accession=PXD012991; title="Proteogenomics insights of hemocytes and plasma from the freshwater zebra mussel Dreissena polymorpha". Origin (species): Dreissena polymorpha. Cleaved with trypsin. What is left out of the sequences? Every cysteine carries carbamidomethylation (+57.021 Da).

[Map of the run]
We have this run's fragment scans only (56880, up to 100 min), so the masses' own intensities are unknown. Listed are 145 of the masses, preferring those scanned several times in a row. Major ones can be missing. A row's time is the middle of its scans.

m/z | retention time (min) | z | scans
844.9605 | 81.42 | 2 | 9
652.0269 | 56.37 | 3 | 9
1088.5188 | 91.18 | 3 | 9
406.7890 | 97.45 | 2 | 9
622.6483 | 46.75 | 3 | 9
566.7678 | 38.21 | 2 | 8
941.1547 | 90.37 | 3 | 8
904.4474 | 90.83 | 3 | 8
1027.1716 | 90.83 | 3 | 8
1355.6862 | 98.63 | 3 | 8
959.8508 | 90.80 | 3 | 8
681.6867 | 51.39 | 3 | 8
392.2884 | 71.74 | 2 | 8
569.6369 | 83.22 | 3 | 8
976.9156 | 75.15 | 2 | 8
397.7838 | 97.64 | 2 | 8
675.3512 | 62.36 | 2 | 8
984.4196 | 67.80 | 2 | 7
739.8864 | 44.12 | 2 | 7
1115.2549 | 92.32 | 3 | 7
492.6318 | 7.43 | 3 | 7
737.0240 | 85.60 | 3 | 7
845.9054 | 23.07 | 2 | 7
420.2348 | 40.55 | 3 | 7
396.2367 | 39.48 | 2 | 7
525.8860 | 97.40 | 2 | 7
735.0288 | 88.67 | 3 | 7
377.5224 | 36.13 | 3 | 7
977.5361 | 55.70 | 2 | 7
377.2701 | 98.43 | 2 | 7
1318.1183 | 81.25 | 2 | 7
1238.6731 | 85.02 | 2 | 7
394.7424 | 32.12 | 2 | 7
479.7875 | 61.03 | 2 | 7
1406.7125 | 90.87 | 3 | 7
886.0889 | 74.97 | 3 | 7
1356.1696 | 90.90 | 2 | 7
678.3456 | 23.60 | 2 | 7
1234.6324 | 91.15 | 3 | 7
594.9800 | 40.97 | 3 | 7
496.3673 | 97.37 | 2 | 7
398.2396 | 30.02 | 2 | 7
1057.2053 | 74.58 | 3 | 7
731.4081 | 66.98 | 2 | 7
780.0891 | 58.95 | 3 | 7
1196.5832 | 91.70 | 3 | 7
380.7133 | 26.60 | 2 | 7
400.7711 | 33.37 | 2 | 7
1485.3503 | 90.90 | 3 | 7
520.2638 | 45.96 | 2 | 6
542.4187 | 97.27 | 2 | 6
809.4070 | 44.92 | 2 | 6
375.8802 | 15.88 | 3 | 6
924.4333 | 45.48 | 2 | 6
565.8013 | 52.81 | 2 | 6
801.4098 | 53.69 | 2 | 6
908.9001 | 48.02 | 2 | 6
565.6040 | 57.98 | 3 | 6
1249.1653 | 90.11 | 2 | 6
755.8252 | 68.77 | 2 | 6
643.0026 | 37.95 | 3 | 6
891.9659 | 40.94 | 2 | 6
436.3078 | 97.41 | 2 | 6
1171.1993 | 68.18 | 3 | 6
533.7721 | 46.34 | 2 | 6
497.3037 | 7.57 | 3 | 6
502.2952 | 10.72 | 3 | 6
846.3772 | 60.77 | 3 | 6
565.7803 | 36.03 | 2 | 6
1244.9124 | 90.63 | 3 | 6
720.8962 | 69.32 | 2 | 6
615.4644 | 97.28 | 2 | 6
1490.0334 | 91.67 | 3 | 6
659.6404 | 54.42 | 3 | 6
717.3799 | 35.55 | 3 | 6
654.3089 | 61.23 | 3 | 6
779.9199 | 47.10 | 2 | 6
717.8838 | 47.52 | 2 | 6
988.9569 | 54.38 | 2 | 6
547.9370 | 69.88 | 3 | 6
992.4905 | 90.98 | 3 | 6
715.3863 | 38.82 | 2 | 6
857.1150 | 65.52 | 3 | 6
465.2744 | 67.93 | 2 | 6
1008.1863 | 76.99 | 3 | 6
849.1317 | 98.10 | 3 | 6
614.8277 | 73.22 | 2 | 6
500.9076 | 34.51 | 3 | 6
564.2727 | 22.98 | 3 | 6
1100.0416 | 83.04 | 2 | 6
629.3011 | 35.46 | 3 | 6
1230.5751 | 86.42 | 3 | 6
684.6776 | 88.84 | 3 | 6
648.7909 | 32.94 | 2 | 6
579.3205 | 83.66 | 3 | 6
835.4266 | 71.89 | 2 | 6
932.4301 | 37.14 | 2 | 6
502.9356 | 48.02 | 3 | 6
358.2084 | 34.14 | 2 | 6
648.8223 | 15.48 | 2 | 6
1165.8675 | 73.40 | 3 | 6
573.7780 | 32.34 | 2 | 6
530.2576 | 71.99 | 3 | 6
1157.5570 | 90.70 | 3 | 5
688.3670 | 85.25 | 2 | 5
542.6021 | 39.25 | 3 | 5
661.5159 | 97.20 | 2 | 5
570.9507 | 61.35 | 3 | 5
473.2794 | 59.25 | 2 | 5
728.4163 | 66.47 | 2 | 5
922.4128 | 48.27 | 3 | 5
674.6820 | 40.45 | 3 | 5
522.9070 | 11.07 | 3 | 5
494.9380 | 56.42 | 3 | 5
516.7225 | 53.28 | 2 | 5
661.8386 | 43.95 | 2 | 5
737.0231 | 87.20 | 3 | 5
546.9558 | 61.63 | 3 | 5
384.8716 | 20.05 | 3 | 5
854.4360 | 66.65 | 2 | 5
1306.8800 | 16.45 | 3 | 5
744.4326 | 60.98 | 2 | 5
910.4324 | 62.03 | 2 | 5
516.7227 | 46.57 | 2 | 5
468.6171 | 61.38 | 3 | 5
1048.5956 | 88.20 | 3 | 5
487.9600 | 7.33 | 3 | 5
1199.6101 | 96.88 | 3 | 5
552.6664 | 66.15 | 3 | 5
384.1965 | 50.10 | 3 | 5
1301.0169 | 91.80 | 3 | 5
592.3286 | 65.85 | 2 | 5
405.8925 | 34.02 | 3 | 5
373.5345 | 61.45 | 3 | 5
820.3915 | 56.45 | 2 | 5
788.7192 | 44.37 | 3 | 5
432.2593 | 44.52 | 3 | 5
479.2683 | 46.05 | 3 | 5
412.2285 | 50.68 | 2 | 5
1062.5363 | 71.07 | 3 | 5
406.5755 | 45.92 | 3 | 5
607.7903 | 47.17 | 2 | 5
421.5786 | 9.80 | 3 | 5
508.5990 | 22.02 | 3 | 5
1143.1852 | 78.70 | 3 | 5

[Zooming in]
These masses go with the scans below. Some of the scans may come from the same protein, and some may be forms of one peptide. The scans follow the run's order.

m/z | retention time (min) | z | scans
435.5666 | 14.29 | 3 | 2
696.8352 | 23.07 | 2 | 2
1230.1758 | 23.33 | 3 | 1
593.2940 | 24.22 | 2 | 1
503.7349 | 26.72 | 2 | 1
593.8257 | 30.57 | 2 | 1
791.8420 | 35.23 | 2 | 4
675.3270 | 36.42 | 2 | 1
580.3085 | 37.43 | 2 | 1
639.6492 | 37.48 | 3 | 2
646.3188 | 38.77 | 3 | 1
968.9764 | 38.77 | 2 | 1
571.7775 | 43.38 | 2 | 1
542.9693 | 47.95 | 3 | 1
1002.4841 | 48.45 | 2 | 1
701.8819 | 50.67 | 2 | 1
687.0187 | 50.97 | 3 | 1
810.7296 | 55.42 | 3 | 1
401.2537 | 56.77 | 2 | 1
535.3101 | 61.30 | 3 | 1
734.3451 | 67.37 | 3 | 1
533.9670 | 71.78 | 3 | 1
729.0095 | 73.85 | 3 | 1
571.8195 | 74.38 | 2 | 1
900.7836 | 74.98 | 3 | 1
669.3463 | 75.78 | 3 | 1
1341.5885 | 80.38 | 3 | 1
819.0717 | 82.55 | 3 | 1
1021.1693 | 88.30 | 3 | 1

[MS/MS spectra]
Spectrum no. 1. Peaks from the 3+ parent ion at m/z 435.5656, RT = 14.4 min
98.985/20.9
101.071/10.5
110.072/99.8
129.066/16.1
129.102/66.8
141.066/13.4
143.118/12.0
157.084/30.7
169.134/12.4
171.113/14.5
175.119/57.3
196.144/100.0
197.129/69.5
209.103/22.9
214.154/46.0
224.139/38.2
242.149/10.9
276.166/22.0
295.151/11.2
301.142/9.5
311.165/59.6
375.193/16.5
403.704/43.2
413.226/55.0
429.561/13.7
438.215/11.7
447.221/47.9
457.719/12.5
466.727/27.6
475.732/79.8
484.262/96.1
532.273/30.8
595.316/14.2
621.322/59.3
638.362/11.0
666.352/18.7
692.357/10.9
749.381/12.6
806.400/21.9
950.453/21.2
Fragment annotation: 175.12: y1, 276.17: y2, 413.23: y3, 484.26: y4, 621.32: y5, 311.17: y5++, 692.36: y6, 749.38: y7, 375.19: y7++, 806.40: y8, 403.70: y8++, 447.22: y9++, 950.45: y10, 475.73: y10++, 532.27: y11++, 242.15: b2, 466.73: y10-H2O++, 224.14: b2-H2O, 595.32: b7-H2O, 666.35: b8-H2O, 101.07: a1, 214.15: a2, 429.56: precursor-H2O+++, 129.07: int GA, 143.12: int LG-CO, 171.11: int LG, 209.10: int AH, 110.07: imm H
Candidates: {"QLLGSGGAHAHTR": 0.99}
Source protein: Uncharacterized protein (DPMN_186676, A0A9D4I6R0)

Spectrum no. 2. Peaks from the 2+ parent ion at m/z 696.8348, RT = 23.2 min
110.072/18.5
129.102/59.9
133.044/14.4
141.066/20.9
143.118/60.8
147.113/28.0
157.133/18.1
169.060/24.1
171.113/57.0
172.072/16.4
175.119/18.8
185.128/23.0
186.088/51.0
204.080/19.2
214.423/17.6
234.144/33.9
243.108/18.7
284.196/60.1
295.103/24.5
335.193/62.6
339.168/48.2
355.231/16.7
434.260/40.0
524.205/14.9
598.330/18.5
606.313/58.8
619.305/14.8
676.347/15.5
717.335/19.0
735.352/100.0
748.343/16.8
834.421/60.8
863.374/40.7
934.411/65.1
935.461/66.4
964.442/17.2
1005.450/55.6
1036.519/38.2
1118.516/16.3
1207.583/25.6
Fragment annotation: 147.11: y1, 234.14: y2, 335.19: y3, 434.26: y4, 606.31: y6, 735.35: y7, 834.42: y8, 935.46: y9, 1036.52: y10, 1207.58: y12, 186.09: b2, 243.11: b3, 129.10: y1-H2O, 717.34: y7-H2O, 169.06: b2-NH3, 172.07: int NG
Candidates: {"ANGNTTVEGDVTSK": 0.99}
Source protein: Uncharacterized protein (DPMN_186676, A0A9D4I6R0)

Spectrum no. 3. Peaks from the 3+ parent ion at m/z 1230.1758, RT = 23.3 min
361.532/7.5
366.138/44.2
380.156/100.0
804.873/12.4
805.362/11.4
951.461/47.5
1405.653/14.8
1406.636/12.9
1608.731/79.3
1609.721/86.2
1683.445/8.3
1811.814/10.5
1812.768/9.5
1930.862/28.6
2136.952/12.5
Fragment annotation: -
Candidates: unidentified

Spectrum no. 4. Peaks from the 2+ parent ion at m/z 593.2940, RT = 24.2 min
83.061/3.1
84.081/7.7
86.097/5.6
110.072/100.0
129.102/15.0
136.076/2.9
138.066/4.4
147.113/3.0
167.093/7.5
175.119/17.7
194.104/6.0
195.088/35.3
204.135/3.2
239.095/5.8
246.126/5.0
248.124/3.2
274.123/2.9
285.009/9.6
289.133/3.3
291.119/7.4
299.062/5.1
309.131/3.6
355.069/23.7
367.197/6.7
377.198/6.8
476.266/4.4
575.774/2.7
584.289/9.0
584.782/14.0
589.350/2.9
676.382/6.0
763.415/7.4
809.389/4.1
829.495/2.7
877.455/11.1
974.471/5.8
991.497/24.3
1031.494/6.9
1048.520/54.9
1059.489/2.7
Fragment annotation: 175.12: y1, 377.20: y3, 476.27: y4, 589.35: y5, 676.38: y6, 763.42: y7, 877.46: y8, 991.50: y9, 1048.52: y10, 195.09: b2, 309.13: b3, 809.39: b8, 289.13: y2-NH3, 974.47: y9-NH3, 1031.49: y10-NH3, 291.12: b3-H2O, 167.09: a2, 584.29: precursor-H2O++, 584.78: precursor-NH3++, 86.10: imm L/I, 110.07: imm H
Candidates: {"HGNNSSLVAMR": 0.99}
Source protein: Profilin (DPMN_138957, A0A9D4G4V5)

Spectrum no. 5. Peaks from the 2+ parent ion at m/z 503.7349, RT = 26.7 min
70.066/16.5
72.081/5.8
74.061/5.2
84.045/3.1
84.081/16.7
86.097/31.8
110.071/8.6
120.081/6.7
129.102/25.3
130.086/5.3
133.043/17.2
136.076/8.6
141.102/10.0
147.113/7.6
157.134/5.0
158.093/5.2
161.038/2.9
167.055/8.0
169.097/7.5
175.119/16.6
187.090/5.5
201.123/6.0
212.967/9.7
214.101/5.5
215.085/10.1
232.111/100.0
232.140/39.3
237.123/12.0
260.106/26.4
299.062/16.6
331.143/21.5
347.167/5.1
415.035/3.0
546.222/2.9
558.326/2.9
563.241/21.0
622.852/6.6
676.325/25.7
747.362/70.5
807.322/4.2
Fragment annotation: 175.12: y1, 232.14: y2, 347.17: y3, 563.24: y5, 676.33: y6, 747.36: y7, 260.11: b2, 331.14: b3, 158.09: y1-NH3, 133.04: a1, 232.11: a2, 201.12: int LS, 72.08: imm V, 84.05: imm E-H2O, 86.10: imm L/I
Candidates: {"CVALSEDGR": 0.99}
Source protein: Uncharacterized protein (DPMN_186676, A0A9D4I6R0)

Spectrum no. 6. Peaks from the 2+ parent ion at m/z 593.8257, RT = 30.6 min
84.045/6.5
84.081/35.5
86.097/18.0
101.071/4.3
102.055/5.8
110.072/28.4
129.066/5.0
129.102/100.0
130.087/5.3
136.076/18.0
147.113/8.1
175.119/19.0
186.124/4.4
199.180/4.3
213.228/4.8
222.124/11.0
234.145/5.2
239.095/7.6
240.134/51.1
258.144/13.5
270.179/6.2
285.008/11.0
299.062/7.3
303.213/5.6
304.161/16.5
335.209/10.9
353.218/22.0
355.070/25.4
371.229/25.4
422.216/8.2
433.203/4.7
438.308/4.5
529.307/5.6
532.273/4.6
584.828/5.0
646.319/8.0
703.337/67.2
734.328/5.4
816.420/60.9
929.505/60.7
Fragment annotation: 175.12: y1, 304.16: y2, 433.20: y3, 532.27: y4, 646.32: y5, 703.34: y6, 816.42: y7, 929.51: y8, 529.31: y9++, 258.14: b2, 371.23: b3, 240.13: b2-H2O, 353.22: b3-H2O, 102.06: a1, 84.05: imm E-H2O, 84.08: imm K-NH3, 86.10: imm L/I
Candidates: {"EKLLGNVEER": 0.99}
Source protein: Uncharacterized protein (DPMN_025020, A0A9D4LSH6)

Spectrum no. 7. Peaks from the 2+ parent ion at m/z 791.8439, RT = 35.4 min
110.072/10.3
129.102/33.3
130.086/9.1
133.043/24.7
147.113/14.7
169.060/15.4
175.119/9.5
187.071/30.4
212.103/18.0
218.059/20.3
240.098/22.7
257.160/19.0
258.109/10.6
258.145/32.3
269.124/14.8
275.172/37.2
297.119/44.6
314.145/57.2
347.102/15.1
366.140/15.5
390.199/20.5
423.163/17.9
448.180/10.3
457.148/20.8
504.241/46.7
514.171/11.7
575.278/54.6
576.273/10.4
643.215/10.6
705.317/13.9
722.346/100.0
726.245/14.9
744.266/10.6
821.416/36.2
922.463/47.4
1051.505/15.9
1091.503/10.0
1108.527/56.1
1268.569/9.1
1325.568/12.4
Fragment annotation: 147.11: y1, 275.17: y2, 390.20: y3, 504.24: y4, 575.28: y5, 722.35: y6, 821.42: y7, 922.46: y8, 1051.51: y9, 1108.53: y10, 1268.57: y11, 1325.57: y12, 187.07: b2, 258.11: b3, 129.10: y1-H2O, 130.09: y1-NH3, 257.16: y2-H2O, 258.15: y2-NH3, 705.32: y6-NH3, 1091.50: y10-NH3, 169.06: b2-H2O, 240.10: b3-H2O, 297.12: b4-H2O, 457.15: b5-H2O, 514.17: b6-H2O, 643.22: b7-H2O, 744.27: b8-H2O, 218.06: int GC, 347.10: int CGE, 448.18: int FAND, 133.04: imm C(cam)
Candidates: {"EGAGCGETVFANDQK": 0.99}
Source protein: Profilin (DPMN_138957, A0A9D4G4V5)

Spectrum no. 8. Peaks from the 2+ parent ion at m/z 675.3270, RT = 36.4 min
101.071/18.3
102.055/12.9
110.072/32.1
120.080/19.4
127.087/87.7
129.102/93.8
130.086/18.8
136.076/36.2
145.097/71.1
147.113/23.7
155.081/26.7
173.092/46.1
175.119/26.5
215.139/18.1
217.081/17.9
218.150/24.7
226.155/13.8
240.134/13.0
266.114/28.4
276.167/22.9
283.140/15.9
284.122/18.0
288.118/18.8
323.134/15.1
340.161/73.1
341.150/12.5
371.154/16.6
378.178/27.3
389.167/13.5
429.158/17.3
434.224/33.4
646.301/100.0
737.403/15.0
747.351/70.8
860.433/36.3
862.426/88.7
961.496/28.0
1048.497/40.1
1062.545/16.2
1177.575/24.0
Fragment annotation: 175.12: y1, 276.17: y2, 862.43: y7, 961.50: y8, 1062.55: y9, 1177.58: y10, 173.09: b2, 288.12: b3, 389.17: b4, 155.08: b2-H2O, 371.15: b4-H2O, 145.10: a2, 101.07: imm Q, 102.06: imm E
Candidates: {"TADTVSELQETR": 0.90}
Source protein: Uncharacterized protein (DPMN_186676, A0A9D4I6R0)

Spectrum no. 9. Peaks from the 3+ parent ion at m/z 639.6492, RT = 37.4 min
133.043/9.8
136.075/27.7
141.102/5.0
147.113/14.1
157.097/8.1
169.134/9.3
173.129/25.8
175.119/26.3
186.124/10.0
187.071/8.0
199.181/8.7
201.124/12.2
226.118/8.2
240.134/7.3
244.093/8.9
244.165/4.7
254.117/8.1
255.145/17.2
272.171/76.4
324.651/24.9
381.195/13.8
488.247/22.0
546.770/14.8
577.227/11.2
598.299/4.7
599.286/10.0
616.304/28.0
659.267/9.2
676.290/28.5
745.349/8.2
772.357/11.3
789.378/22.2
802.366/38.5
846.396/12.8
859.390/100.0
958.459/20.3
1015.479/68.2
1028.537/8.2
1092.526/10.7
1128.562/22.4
Fragment annotation: 175.12: y1, 272.17: y2, 488.25: y4, 616.30: y5, 745.35: y6, 802.37: y7, 859.39: y8, 958.46: y9, 1015.48: y10, 1128.56: y11, 577.23: b4, 676.29: b5, 789.38: b6, 255.15: y2-NH3, 598.30: y5-H2O, 659.27: b5-NH3, 133.04: a1, 157.10: int GV, 187.07: int GE, 244.09: int GGE
Candidates: {"CKQCVIIGVGGEQSEPR": 0.99}
Source protein: Profilin (DPMN_138957, A0A9D4G4V5)

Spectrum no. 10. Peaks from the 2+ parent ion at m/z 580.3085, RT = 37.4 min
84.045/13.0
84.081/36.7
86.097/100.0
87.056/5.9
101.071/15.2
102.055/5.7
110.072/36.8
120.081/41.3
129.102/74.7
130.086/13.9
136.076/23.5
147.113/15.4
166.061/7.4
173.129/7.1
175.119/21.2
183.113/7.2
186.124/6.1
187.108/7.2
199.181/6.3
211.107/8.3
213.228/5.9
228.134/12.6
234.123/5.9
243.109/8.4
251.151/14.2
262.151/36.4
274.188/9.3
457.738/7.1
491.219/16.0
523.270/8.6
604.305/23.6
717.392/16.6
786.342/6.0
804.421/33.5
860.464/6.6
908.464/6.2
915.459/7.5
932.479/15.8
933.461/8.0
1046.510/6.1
Fragment annotation: 175.12: y1, 262.15: y2, 491.22: y4, 604.31: y5, 717.39: y6, 804.42: y7, 932.48: y8, 1046.51: y9, 228.13: b2, 915.46: y8-NH3, 457.74: y8-H2O++, 211.11: b2-NH3, 243.11: int NQ, 84.05: imm Q-NH3, 86.10: imm L/I, 87.06: imm N, 101.07: imm Q
Candidates: {"INQSLLNDSR": 0.99}
Source protein: Uncharacterized protein (DPMN_186676, A0A9D4I6R0)

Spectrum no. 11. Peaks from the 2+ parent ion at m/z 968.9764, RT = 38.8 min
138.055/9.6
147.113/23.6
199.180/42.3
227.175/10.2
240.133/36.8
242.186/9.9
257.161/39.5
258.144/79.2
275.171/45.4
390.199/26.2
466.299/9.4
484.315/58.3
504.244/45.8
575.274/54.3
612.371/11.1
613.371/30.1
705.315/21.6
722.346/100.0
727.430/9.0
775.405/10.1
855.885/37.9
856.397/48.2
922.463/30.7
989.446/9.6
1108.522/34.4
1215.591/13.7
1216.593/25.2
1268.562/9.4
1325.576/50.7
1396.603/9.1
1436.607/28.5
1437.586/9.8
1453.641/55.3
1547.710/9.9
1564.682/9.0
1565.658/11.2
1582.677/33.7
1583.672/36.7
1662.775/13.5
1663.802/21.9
Relative to scan 7, the neutral mass is about 354.27 Da heavier. Shared peaks include that scan's y3, y4, y5, y6, y8, y10, y11 and y12. Shifted by that mass: scan 7's b3 to 612.37 (b6 here).
Fragment annotation: 147.11: y1, 275.17: y2, 390.20: y3, 504.24: y4, 575.27: y5, 722.35: y6, 922.46: y8, 1108.52: y10, 1268.56: y11, 1325.58: y12, 1396.60: y13, 1453.64: y14, 1582.68: y15, 855.89: y16++, 227.18: b2, 484.32: b4, 612.37: b6, 1215.59: b12, 1662.78: b16, 257.16: y2-H2O, 258.14: y2-NH3, 705.32: y6-NH3, 1436.61: y14-NH3, 1564.68: y15-H2O, 1565.66: y15-NH3, 466.30: b4-H2O, 199.18: a2, 242.19: int LK, 1583.67: y15 13C
Candidates: {"LLKEGAGCGETVFANDQK": 0.99}
Source protein: Profilin (DPMN_138957, A0A9D4G4V5)

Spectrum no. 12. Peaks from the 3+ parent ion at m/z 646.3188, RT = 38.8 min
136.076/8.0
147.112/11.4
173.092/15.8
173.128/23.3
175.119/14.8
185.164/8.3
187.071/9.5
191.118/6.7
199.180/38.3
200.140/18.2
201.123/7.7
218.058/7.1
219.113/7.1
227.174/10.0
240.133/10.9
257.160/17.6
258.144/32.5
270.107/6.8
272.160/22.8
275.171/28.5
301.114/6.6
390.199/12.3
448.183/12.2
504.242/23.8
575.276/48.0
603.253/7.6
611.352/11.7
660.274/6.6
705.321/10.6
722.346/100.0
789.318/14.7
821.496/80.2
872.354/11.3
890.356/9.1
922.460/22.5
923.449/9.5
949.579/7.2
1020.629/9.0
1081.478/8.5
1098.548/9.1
Same neutral mass as scan 11, in a different charge state and at about the same time. Recurring here: that scan's b2, y1, y2, y3, y4, y5, y6 and y8.
Fragment annotation: 147.11: y1, 275.17: y2, 390.20: y3, 504.24: y4, 575.28: y5, 722.35: y6, 922.46: y8, 227.17: b2, 257.16: y2-H2O, 258.14: y2-NH3, 705.32: y6-NH3, 199.18: a2, 173.13: int TV-CO, 187.07: int EG, 191.12: int FA-CO, 201.12: int TV, 218.06: int GC, 219.11: int FA, 301.11: int AND, 448.18: int FAND
Candidates: {"LLKEGAGCGETVFANDQK": 0.90}
Source protein: Profilin (DPMN_138957, A0A9D4G4V5)

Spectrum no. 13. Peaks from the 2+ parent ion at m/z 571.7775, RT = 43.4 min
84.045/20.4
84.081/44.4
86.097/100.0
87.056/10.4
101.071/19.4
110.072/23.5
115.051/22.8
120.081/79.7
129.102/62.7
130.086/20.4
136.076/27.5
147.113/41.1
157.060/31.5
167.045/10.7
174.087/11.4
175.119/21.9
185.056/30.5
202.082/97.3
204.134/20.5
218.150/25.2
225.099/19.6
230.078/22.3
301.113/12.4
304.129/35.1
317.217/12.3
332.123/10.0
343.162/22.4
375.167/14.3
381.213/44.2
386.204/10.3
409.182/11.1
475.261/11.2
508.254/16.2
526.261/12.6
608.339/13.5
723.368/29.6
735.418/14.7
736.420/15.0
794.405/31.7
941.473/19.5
Fragment annotation: 147.11: y1, 218.15: y2, 381.21: y3, 608.34: y5, 723.37: y6, 794.41: y7, 941.47: y8, 202.08: b2, 129.10: y1-H2O, 130.09: y1-NH3, 185.06: b2-NH3, 332.12: b3-NH3, 174.09: a2, 230.08: int DN, 301.11: int ADN, 343.16: int DNI, 84.08: imm K-NH3, 86.10: imm L/I, 87.06: imm N, 120.08: imm F, 136.08: imm Y
Candidates: {"SNFADNIYAK": 0.99}
Source protein: Uncharacterized protein (DPMN_186676, A0A9D4I6R0)

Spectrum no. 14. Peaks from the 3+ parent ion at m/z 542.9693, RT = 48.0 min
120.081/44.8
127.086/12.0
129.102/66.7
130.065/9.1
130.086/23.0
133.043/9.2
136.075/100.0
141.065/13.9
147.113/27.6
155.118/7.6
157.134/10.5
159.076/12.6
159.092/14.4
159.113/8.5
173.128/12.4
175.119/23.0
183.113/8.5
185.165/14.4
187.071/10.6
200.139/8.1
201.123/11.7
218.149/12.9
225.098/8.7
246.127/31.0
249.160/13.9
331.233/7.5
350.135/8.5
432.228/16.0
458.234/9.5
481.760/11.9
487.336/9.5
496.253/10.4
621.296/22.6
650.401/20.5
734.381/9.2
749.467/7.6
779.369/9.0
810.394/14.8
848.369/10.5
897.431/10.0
Fragment annotation: 147.11: y1, 218.15: y2, 331.23: y3, 432.23: b7++, 481.76: b8++, 129.10: y1-H2O, 130.09: y1-NH3, 200.14: y2-H2O, 201.12: y2-NH3, 185.17: a2, 120.08: imm F, 159.09: imm W
Candidates: {"VLNRHNEVWFLAK isolated at M+1": 0.90}
Source protein: Heme-binding protein 2 (DPMN_129948, A0A9D4H5Q2)

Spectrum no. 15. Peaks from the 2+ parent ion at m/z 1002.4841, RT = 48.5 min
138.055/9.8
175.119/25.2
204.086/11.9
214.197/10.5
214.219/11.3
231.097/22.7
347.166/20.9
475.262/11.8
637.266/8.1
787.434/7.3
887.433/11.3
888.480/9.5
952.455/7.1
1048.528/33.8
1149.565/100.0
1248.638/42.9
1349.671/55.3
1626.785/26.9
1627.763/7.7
Fragment annotation: 175.12: y1, 347.17: y3, 475.26: y4, 787.43: y7, 888.48: y8, 1048.53: y9, 1149.57: y10, 1248.64: y11, 1349.67: y12, 1626.79: y15, 887.43: y16++, 231.10: b2, 637.27: b6-H2O
Candidates: {"TEFGGYTVTCTAQLKGDR": 0.90}
Source protein: Uncharacterized protein (DPMN_186676, A0A9D4I6R0)

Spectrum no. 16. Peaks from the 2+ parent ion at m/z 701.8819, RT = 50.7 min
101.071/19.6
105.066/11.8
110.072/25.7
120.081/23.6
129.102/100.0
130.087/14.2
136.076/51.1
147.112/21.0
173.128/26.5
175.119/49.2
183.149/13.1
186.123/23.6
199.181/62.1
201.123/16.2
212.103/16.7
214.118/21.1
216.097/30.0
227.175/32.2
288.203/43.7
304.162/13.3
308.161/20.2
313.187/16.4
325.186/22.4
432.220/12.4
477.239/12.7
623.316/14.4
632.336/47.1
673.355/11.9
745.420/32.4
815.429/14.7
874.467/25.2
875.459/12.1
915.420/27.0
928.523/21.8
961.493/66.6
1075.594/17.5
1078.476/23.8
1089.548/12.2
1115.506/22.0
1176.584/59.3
Fragment annotation: 175.12: y1, 304.16: y2, 432.22: y3, 632.34: y5, 745.42: y6, 874.47: y7, 961.49: y8, 1089.55: y9, 1176.58: y10, 227.18: b2, 199.18: a2, 101.07: imm Q
Candidates: {"LLSQSEISLQER": 0.99}
Source protein: non-specific serine/threonine protein kinase (DPMN_136097, A0A9D4G241)
Another precursor seems to contribute: NPLYYEGGNTFK, 2+, precursor 701.83. Ions: 147.11: y1, 212.10: b2, 325.19: b3, 623.32: y6, 915.42: y8, 1078.48: y9

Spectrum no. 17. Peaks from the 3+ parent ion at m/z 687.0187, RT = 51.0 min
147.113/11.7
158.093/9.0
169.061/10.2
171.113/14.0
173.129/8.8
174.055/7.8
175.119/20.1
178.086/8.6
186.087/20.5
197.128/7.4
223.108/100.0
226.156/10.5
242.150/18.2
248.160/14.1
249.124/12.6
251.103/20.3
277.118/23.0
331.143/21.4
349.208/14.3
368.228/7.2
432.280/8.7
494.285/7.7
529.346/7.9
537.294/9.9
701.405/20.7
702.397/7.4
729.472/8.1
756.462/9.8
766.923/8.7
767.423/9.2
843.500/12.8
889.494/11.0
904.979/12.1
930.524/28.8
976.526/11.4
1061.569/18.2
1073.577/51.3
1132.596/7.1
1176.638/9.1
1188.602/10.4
Fragment annotation: 147.11: y1, 248.16: y2, 349.21: y3, 1176.64: y10, 701.41: y12++, 766.92: y13++, 904.98: y15++, 251.10: b2, 223.11: a2, 767.42: y13++ 13C
Candidates: {"SYFEMPKDKETLQITTK": 0.90}
Source protein: Uncharacterized protein (DPMN_186676, A0A9D4I6R0)

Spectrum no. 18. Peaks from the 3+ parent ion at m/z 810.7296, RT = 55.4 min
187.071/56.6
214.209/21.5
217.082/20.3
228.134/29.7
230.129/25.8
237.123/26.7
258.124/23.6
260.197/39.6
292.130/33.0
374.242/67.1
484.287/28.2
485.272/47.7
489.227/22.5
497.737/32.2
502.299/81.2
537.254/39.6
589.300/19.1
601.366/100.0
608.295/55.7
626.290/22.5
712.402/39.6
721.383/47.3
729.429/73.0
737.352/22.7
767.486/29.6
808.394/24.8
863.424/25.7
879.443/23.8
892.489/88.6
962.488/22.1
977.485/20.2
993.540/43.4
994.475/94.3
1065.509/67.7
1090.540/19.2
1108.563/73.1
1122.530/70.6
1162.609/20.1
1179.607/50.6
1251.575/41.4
Fragment annotation: 260.20: y2, 374.24: y3, 502.30: y4, 601.37: y5, 729.43: y6, 892.49: y7, 993.54: y8, 1108.56: y9, 1179.61: y10, 258.12: b2, 537.25: b5, 608.30: b6, 721.38: b7, 879.44: b9, 994.48: b10, 497.74: b10++, 1065.51: b11, 1122.53: b12, 1251.58: b13, 626.29: b13++, 484.29: y4-H2O, 485.27: y4-NH3, 712.40: y6-NH3, 1090.54: y9-H2O, 230.13: a2, 187.07: int DA, 217.08: int DT, 228.13: int QV, 292.13: int YQ
Candidates: {"WAAAHALTGDAGEADTYQVQNLK": 0.99}
Source protein: Uncharacterized protein (DPMN_186676, A0A9D4I6R0)

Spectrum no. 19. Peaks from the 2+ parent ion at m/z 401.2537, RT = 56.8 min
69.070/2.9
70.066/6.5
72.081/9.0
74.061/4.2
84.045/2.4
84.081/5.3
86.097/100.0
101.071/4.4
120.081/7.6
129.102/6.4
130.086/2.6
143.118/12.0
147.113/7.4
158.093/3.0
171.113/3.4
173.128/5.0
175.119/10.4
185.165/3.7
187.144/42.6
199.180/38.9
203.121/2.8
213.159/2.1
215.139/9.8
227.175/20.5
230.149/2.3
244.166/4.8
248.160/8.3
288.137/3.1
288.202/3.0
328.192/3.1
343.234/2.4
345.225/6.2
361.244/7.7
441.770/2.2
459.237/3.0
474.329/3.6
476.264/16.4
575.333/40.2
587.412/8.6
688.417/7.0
Fragment annotation: 175.12: y1, 288.20: y2, 345.23: y3, 476.26: y4, 575.33: y5, 688.42: y6, 227.18: b2, 158.09: y1-NH3, 459.24: y4-NH3, 199.18: a2, 143.12: int GL-CO, 171.11: int GL, 185.17: int LV-CO, 213.16: int LV, 288.14: int VMG, 72.08: imm V, 86.10: imm L/I
Candidates: {"ILVMGLR": 0.99}
Source protein: Ras-related GTP-binding protein C (DPMN_109028, A0A9D4K9J7)

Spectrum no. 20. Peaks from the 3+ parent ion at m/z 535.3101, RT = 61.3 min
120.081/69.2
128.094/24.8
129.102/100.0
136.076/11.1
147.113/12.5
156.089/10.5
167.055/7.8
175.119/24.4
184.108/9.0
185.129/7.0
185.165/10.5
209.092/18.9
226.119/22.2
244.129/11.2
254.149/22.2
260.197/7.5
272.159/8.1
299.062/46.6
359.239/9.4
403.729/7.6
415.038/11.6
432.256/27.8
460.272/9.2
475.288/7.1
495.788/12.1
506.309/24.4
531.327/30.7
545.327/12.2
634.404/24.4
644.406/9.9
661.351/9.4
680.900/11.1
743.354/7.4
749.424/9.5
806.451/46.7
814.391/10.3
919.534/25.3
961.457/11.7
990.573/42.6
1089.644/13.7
Fragment annotation: 175.12: y1, 359.24: y3, 506.31: y4, 634.40: y5, 749.42: y6, 806.45: y7, 403.73: y7++, 919.53: y8, 460.27: y8++, 990.57: y9, 495.79: y9++, 1089.64: y10, 545.33: y10++, 680.90: y13++, 244.13: b2, 226.12: b2-H2O, 185.13: int AL, 254.15: int GTI-H2O, 272.16: int GTI, 120.08: imm F
Candidates: {"DKGTIVALGDKFLAR": 0.98}
Source protein: Uncharacterized protein (DPMN_186676, A0A9D4I6R0)

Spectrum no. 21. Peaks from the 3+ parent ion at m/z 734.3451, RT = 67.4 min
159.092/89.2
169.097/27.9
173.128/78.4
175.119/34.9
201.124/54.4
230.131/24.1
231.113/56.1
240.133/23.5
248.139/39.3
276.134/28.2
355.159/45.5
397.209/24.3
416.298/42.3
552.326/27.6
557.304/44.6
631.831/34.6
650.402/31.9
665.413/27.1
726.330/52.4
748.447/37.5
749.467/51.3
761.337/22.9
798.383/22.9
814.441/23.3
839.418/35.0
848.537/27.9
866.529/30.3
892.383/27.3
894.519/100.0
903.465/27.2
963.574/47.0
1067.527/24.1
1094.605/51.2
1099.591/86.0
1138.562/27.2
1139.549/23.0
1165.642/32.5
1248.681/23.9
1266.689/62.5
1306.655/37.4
Fragment annotation: 903.47: y7, 1099.59: y9, 631.83: y10++, 798.38: y13++, 276.13: b2, 248.14: a2, 159.09: imm W
Candidates: {"QFSGWAM(ox)DYPVWRDEAVK": 0.90}
Source protein: Heme-binding protein 2 (DPMN_129948, A0A9D4H5Q2)
Another precursor seems to contribute: TVTAMDVVYALKR, 2+, precursor 733.91. Ions: 175.12: y1, 201.12: b2, 416.30: y3, 650.40: y5, 749.47: y6, 848.54: y7, 1094.61: y9, 1165.64: y10, 1266.69: y11

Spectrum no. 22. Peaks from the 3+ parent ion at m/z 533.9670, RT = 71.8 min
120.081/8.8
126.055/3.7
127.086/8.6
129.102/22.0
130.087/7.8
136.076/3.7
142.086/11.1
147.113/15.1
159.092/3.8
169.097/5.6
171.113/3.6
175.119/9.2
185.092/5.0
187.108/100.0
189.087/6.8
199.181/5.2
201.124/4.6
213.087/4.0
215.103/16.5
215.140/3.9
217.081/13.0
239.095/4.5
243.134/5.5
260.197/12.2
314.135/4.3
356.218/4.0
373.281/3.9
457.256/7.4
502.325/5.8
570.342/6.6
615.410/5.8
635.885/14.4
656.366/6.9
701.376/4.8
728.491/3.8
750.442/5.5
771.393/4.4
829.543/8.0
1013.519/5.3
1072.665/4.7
Fragment annotation: 147.11: y1, 260.20: y2, 373.28: y3, 502.33: y4, 615.41: y5, 728.49: y6, 829.54: y7, 1072.67: y9, 635.89: y11++, 215.10: b2, 129.10: y1-H2O, 130.09: y1-NH3, 187.11: a2, 185.09: int DP-CO, 189.09: int TD-CO, 213.09: int DP, 215.14: int TL, 217.08: int TD, 243.13: int IE, 314.14: int DPT, 356.22: int LIE, 656.37: int PTDKTL
Candidates: {"DVDPTDKTLIEIIK": 0.99}
Source protein: CRAL-TRIO domain-containing protein (DPMN_134843, A0A9D4G0U3)

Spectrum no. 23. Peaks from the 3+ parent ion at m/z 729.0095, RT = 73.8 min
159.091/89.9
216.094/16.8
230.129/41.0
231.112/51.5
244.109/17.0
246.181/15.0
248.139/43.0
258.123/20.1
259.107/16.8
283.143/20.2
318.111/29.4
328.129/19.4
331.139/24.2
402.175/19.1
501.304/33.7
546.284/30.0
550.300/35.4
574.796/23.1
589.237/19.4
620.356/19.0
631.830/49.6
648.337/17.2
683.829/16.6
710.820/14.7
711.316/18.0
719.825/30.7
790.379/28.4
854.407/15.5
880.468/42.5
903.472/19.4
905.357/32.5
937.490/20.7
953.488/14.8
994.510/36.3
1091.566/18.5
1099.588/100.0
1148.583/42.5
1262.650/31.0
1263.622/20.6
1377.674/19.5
Relative to scan 21, the neutral mass is about 16.01 Da lighter. Recurring here: scan 21's y7, y9 and y10++. Shifted by that mass, divided by the ion's charge: that scan's y13++ to 790.38.
Fragment annotation: 246.18: y2, 903.47: y7, 1099.59: y9, 550.30: y9++, 1262.65: y10, 631.83: y10++, 1377.67: y11, 790.38: y13++, 258.12: b2-H2O, 259.11: b2-NH3, 402.18: b4-H2O, 589.24: b5-NH3, 905.36: b8-H2O, 248.14: a2, 244.11: int GW, 318.11: int AMD, 331.14: int SGW, 159.09: imm W
Candidates: {"QFSGWAMDYPVWRDEAVK": 0.90}
Source protein: Heme-binding protein 2 (DPMN_129948, A0A9D4H5Q2)

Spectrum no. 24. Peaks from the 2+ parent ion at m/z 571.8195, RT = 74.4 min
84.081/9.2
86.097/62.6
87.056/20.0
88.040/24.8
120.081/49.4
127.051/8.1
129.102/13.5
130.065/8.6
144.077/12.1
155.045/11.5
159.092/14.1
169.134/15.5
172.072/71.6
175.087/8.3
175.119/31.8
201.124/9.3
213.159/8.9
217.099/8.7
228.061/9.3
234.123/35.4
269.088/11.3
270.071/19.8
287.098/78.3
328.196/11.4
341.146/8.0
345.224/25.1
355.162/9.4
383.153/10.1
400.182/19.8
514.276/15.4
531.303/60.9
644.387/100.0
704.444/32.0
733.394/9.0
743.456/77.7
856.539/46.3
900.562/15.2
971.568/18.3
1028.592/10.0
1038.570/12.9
Fragment annotation: 175.12: y1, 345.22: y3, 531.30: y4, 644.39: y5, 743.46: y6, 856.54: y7, 971.57: y8, 1028.59: y9, 172.07: b2, 287.10: b3, 400.18: b4, 328.20: y3-NH3, 514.28: y4-NH3, 155.05: b2-NH3, 269.09: b3-H2O, 270.07: b3-NH3, 383.15: b4-NH3, 87.06: a1, 144.08: a2, 213.16: int LV, 86.10: imm L/I, 88.04: imm D, 159.09: imm W
Candidates: {"NGDLVIWGIR": 0.95}
Source protein: Uncharacterized protein (DPMN_186676, A0A9D4I6R0)

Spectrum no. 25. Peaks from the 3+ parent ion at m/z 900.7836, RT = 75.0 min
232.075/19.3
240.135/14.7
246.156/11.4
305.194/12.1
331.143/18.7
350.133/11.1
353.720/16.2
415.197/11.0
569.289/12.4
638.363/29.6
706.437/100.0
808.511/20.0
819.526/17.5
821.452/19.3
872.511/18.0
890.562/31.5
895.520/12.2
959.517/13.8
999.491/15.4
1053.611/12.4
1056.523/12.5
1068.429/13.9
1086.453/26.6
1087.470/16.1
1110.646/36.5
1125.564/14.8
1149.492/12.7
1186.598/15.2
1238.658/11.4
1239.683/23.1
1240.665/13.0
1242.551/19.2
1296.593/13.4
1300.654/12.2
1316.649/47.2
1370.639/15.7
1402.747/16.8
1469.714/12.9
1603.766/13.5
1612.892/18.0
Fragment annotation: 872.51: y7, 959.52: y8, 1149.49: b10, 1603.77: b14
Candidates: {"DQGFVDRSEDIIVEHSPQLLM(ox)VR isolated at M+1": 0.45, "other": 0.55}
Source protein: Uncharacterized protein (DPMN_186676, A0A9D4I6R0), if the peptide is right

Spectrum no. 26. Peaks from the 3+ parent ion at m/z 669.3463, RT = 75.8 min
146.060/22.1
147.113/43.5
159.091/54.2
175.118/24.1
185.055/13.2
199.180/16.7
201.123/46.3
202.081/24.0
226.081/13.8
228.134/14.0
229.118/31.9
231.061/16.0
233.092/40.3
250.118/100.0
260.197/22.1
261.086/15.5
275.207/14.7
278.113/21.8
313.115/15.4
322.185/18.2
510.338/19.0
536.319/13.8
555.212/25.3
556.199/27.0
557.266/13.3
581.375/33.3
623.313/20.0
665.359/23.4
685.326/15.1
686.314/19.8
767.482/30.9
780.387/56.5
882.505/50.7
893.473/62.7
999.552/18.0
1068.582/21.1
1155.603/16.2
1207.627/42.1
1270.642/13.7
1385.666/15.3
Fragment annotation: 147.11: y1, 275.21: y2, 536.32: y4, 665.36: y5, 780.39: y6, 893.47: y7, 1207.63: y10, 686.31: b6, 226.08: b2-NH3, 313.12: b3-NH3, 555.21: b5-H2O, 556.20: b5-NH3
Candidates: {"QNSQDLISNLLDENFKK": 0.99}
Source protein: Serine/threonine-protein phosphatase 2A activator (DPMN_151366, A0A9D4J6E6)

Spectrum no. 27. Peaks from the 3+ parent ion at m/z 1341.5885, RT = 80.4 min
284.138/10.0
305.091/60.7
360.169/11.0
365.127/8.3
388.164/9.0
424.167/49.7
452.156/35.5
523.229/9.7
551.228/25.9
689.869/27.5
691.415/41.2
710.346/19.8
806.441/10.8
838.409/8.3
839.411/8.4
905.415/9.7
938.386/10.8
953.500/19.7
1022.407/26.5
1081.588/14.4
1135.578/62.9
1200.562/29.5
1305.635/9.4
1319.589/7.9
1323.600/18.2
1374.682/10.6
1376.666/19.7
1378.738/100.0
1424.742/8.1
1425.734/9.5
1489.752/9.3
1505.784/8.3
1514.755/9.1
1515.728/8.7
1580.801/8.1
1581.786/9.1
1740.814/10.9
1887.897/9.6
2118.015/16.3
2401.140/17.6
Fragment annotation: 691.42: y6, 806.44: y7, 953.50: y8, 1378.74: y12, 689.87: y12++, 1580.80: y14, 1740.81: y15, 1887.90: y16, 1200.56: y20++, 305.09: b3, 452.16: b4, 551.23: b5, 938.39: b9, 424.17: a4, 284.14: int PW, 365.13: int CGF, 388.16: int CGGI
Candidates: {"SCGFVCGGIYDYAGN(deam)PWTQFCSDPSLQFDGKYVPK isolated at M+1": 0.65, "SCGFVCGGIYDYAGNPWTQFCSDPSLQFDGKYVPK isolated at M+2": 0.20, "SCGFVCGGIYDYAGNPWTQ(deam)FCSDPSLQFDGKYVPK isolated at M+1": 0.05}
A deamidated peptide is hard to tell from a heavier isotope of the unmodified one.
Source protein: Profilin (DPMN_138957, A0A9D4G4V5)

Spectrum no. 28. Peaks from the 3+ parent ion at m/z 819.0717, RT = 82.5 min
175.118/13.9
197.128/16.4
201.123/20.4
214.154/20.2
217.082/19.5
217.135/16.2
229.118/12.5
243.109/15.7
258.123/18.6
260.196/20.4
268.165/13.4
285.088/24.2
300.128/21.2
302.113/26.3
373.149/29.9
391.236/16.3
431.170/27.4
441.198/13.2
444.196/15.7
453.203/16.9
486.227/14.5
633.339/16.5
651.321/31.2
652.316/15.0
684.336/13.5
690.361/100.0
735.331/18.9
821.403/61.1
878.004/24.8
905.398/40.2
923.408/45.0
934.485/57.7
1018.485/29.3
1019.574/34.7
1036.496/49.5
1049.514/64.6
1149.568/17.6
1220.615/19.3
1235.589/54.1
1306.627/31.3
Fragment annotation: 260.20: y2, 391.24: y3, 633.34: y5, 690.36: y6, 821.40: y7, 934.49: y8, 1049.51: y9, 1235.59: y10, 1306.63: y11, 217.08: b2, 735.33: b7, 923.41: b9, 1036.50: b10, 1149.57: b11, 1220.62: b12, 905.40: b9-H2O, 453.20: b9-H2O++, 1018.49: b10-H2O, 201.12: int SI, 229.12: int DL, 243.11: int NQ, 258.12: int AW, 300.13: int GNQ, 302.11: int WD, 373.15: int AWD, 431.17: int MGNQ
Candidates: {"TDKFGDATSIIAWDLMGNQMIK": 0.99}
Source protein: Uncharacterized protein (DPMN_186676, A0A9D4I6R0)

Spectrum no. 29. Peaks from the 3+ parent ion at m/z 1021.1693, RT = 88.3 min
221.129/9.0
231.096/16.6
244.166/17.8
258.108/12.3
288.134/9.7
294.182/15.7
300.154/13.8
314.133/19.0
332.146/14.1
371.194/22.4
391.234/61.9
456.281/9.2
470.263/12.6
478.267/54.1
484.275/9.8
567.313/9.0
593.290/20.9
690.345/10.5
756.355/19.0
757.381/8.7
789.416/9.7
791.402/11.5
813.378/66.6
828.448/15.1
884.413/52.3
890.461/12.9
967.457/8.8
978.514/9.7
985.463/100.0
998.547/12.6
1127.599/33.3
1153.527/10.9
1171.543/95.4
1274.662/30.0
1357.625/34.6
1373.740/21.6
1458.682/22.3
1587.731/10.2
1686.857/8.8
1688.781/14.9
Fragment annotation: 294.18: y2, 391.23: y3, 478.27: y4, 593.29: y5, 756.36: y6, 813.38: y7, 884.41: y8, 985.46: y9, 1171.54: y10, 1357.63: y11, 1458.68: y12, 1587.73: y13, 1688.78: y14, 300.15: b3, 371.19: b4, 484.28: b5, 828.45: b8, 998.55: b10, 1127.60: b11, 1274.66: b12, 1373.74: b13, 967.46: y9-H2O, 1153.53: y10-H2O, 567.31: b6-H2O, 1686.86: b16-H2O, 456.28: a5, 231.10: int TE, 258.11: int GEA, 288.13: int TW, 314.13: int TET-H2O, 332.15: int TET
Candidates: {"LGEALTKDGLEFVTETWWTAGYDSPFK": 0.99}
Source protein: Heme-binding protein 2 (DPMN_129948, A0A9D4H5Q2)

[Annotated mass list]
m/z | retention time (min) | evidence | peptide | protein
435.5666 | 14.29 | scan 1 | QLLGSGGAHAHTR | Uncharacterized protein (A0A9D4I6R0)
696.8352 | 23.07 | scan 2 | ANGNTTVEGDVTSK | Uncharacterized protein (A0A9D4I6R0)
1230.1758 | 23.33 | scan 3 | unlabelled | -
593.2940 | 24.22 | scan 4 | HGNNSSLVAMR | Profilin (A0A9D4G4V5)
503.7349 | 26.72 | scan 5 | CVALSEDGR | Uncharacterized protein (A0A9D4I6R0)
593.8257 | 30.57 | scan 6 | EKLLGNVEER | Uncharacterized protein (A0A9D4LSH6)
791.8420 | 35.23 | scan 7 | EGAGCGETVFANDQK | Profilin (A0A9D4G4V5)
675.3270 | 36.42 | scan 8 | TADTVSELQETR | Uncharacterized protein (A0A9D4I6R0)
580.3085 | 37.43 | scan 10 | INQSLLNDSR | Uncharacterized protein (A0A9D4I6R0)
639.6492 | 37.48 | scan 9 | CKQCVIIGVGGEQSEPR | Profilin (A0A9D4G4V5)
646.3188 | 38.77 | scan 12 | LLKEGAGCGETVFANDQK | Profilin (A0A9D4G4V5)
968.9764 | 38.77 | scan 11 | LLKEGAGCGETVFANDQK | Profilin (A0A9D4G4V5)
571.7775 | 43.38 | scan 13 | SNFADNIYAK | Uncharacterized protein (A0A9D4I6R0)
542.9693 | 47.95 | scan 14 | VLNRHNEVWFLAK isolated at M+1 | Heme-binding protein 2 (A0A9D4H5Q2)
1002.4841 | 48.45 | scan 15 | TEFGGYTVTCTAQLKGDR | Uncharacterized protein (A0A9D4I6R0)
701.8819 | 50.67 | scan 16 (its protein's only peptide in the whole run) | LLSQSEISLQER | non-specific serine/threonine protein kinase (A0A9D4G241) (rests on one peptide)
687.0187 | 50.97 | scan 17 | SYFEMPKDKETLQITTK | Uncharacterized protein (A0A9D4I6R0)
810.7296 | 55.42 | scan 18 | WAAAHALTGDAGEADTYQVQNLK | Uncharacterized protein (A0A9D4I6R0)
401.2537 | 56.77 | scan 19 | ILVMGLR | Ras-related GTP-binding protein C (A0A9D4K9J7)
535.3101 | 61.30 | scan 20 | DKGTIVALGDKFLAR | Uncharacterized protein (A0A9D4I6R0)
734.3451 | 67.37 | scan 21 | QFSGWAM(ox)DYPVWRDEAVK | Heme-binding protein 2 (A0A9D4H5Q2)
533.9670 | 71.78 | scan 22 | DVDPTDKTLIEIIK | CRAL-TRIO domain-containing protein (A0A9D4G0U3)
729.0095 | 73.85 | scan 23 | QFSGWAMDYPVWRDEAVK | Heme-binding protein 2 (A0A9D4H5Q2)
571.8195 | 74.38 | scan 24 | NGDLVIWGIR | Uncharacterized protein (A0A9D4I6R0)
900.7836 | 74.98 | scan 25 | DQGFVDRSEDIIVEHSPQLLM(ox)VR isolated at M+1 (only a guess) | Uncharacterized protein (A0A9D4I6R0), if the peptide is right
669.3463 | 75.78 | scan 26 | QNSQDLISNLLDENFKK | Serine/threonine-protein phosphatase 2A activator (A0A9D4J6E6)
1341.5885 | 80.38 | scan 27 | SCGFVCGGIYDYAGN(deam)PWTQFCSDPSLQFDGKYVPK isolated at M+1 (uncertain) | Profilin (A0A9D4G4V5)
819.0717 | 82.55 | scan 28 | TDKFGDATSIIAWDLMGNQMIK | Uncharacterized protein (A0A9D4I6R0)
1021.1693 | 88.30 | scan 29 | LGEALTKDGLEFVTETWWTAGYDSPFK | Heme-binding protein 2 (A0A9D4H5Q2)

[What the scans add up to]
- Scans 1, 2, 5, 8, 10, 13, 15, 17, 18, 20, 24 and 28: 12 peptides of Uncharacterized protein (DPMN_186676, A0A9D4I6R0). These scans cover residues 149-172, 189-205, 309-318, 350-379, 508-530, 677-698, 779-788, 795-807, 811-819 and 900-914 of its 932 residues. Scan 25 may belong here too.
- Scans 4, 7, 9, 11, 12 and 27: 5 peptides of Profilin (DPMN_138957, A0A9D4G4V5). These scans cover residues 13-47, 51-68 and 85-112 of its 130 residues.
- Scans 14, 21, 23 and 29: 3 peptides of Heme-binding protein 2 (DPMN_129948, A0A9D4H5Q2). These scans cover residues 106-163 of its 163 residues.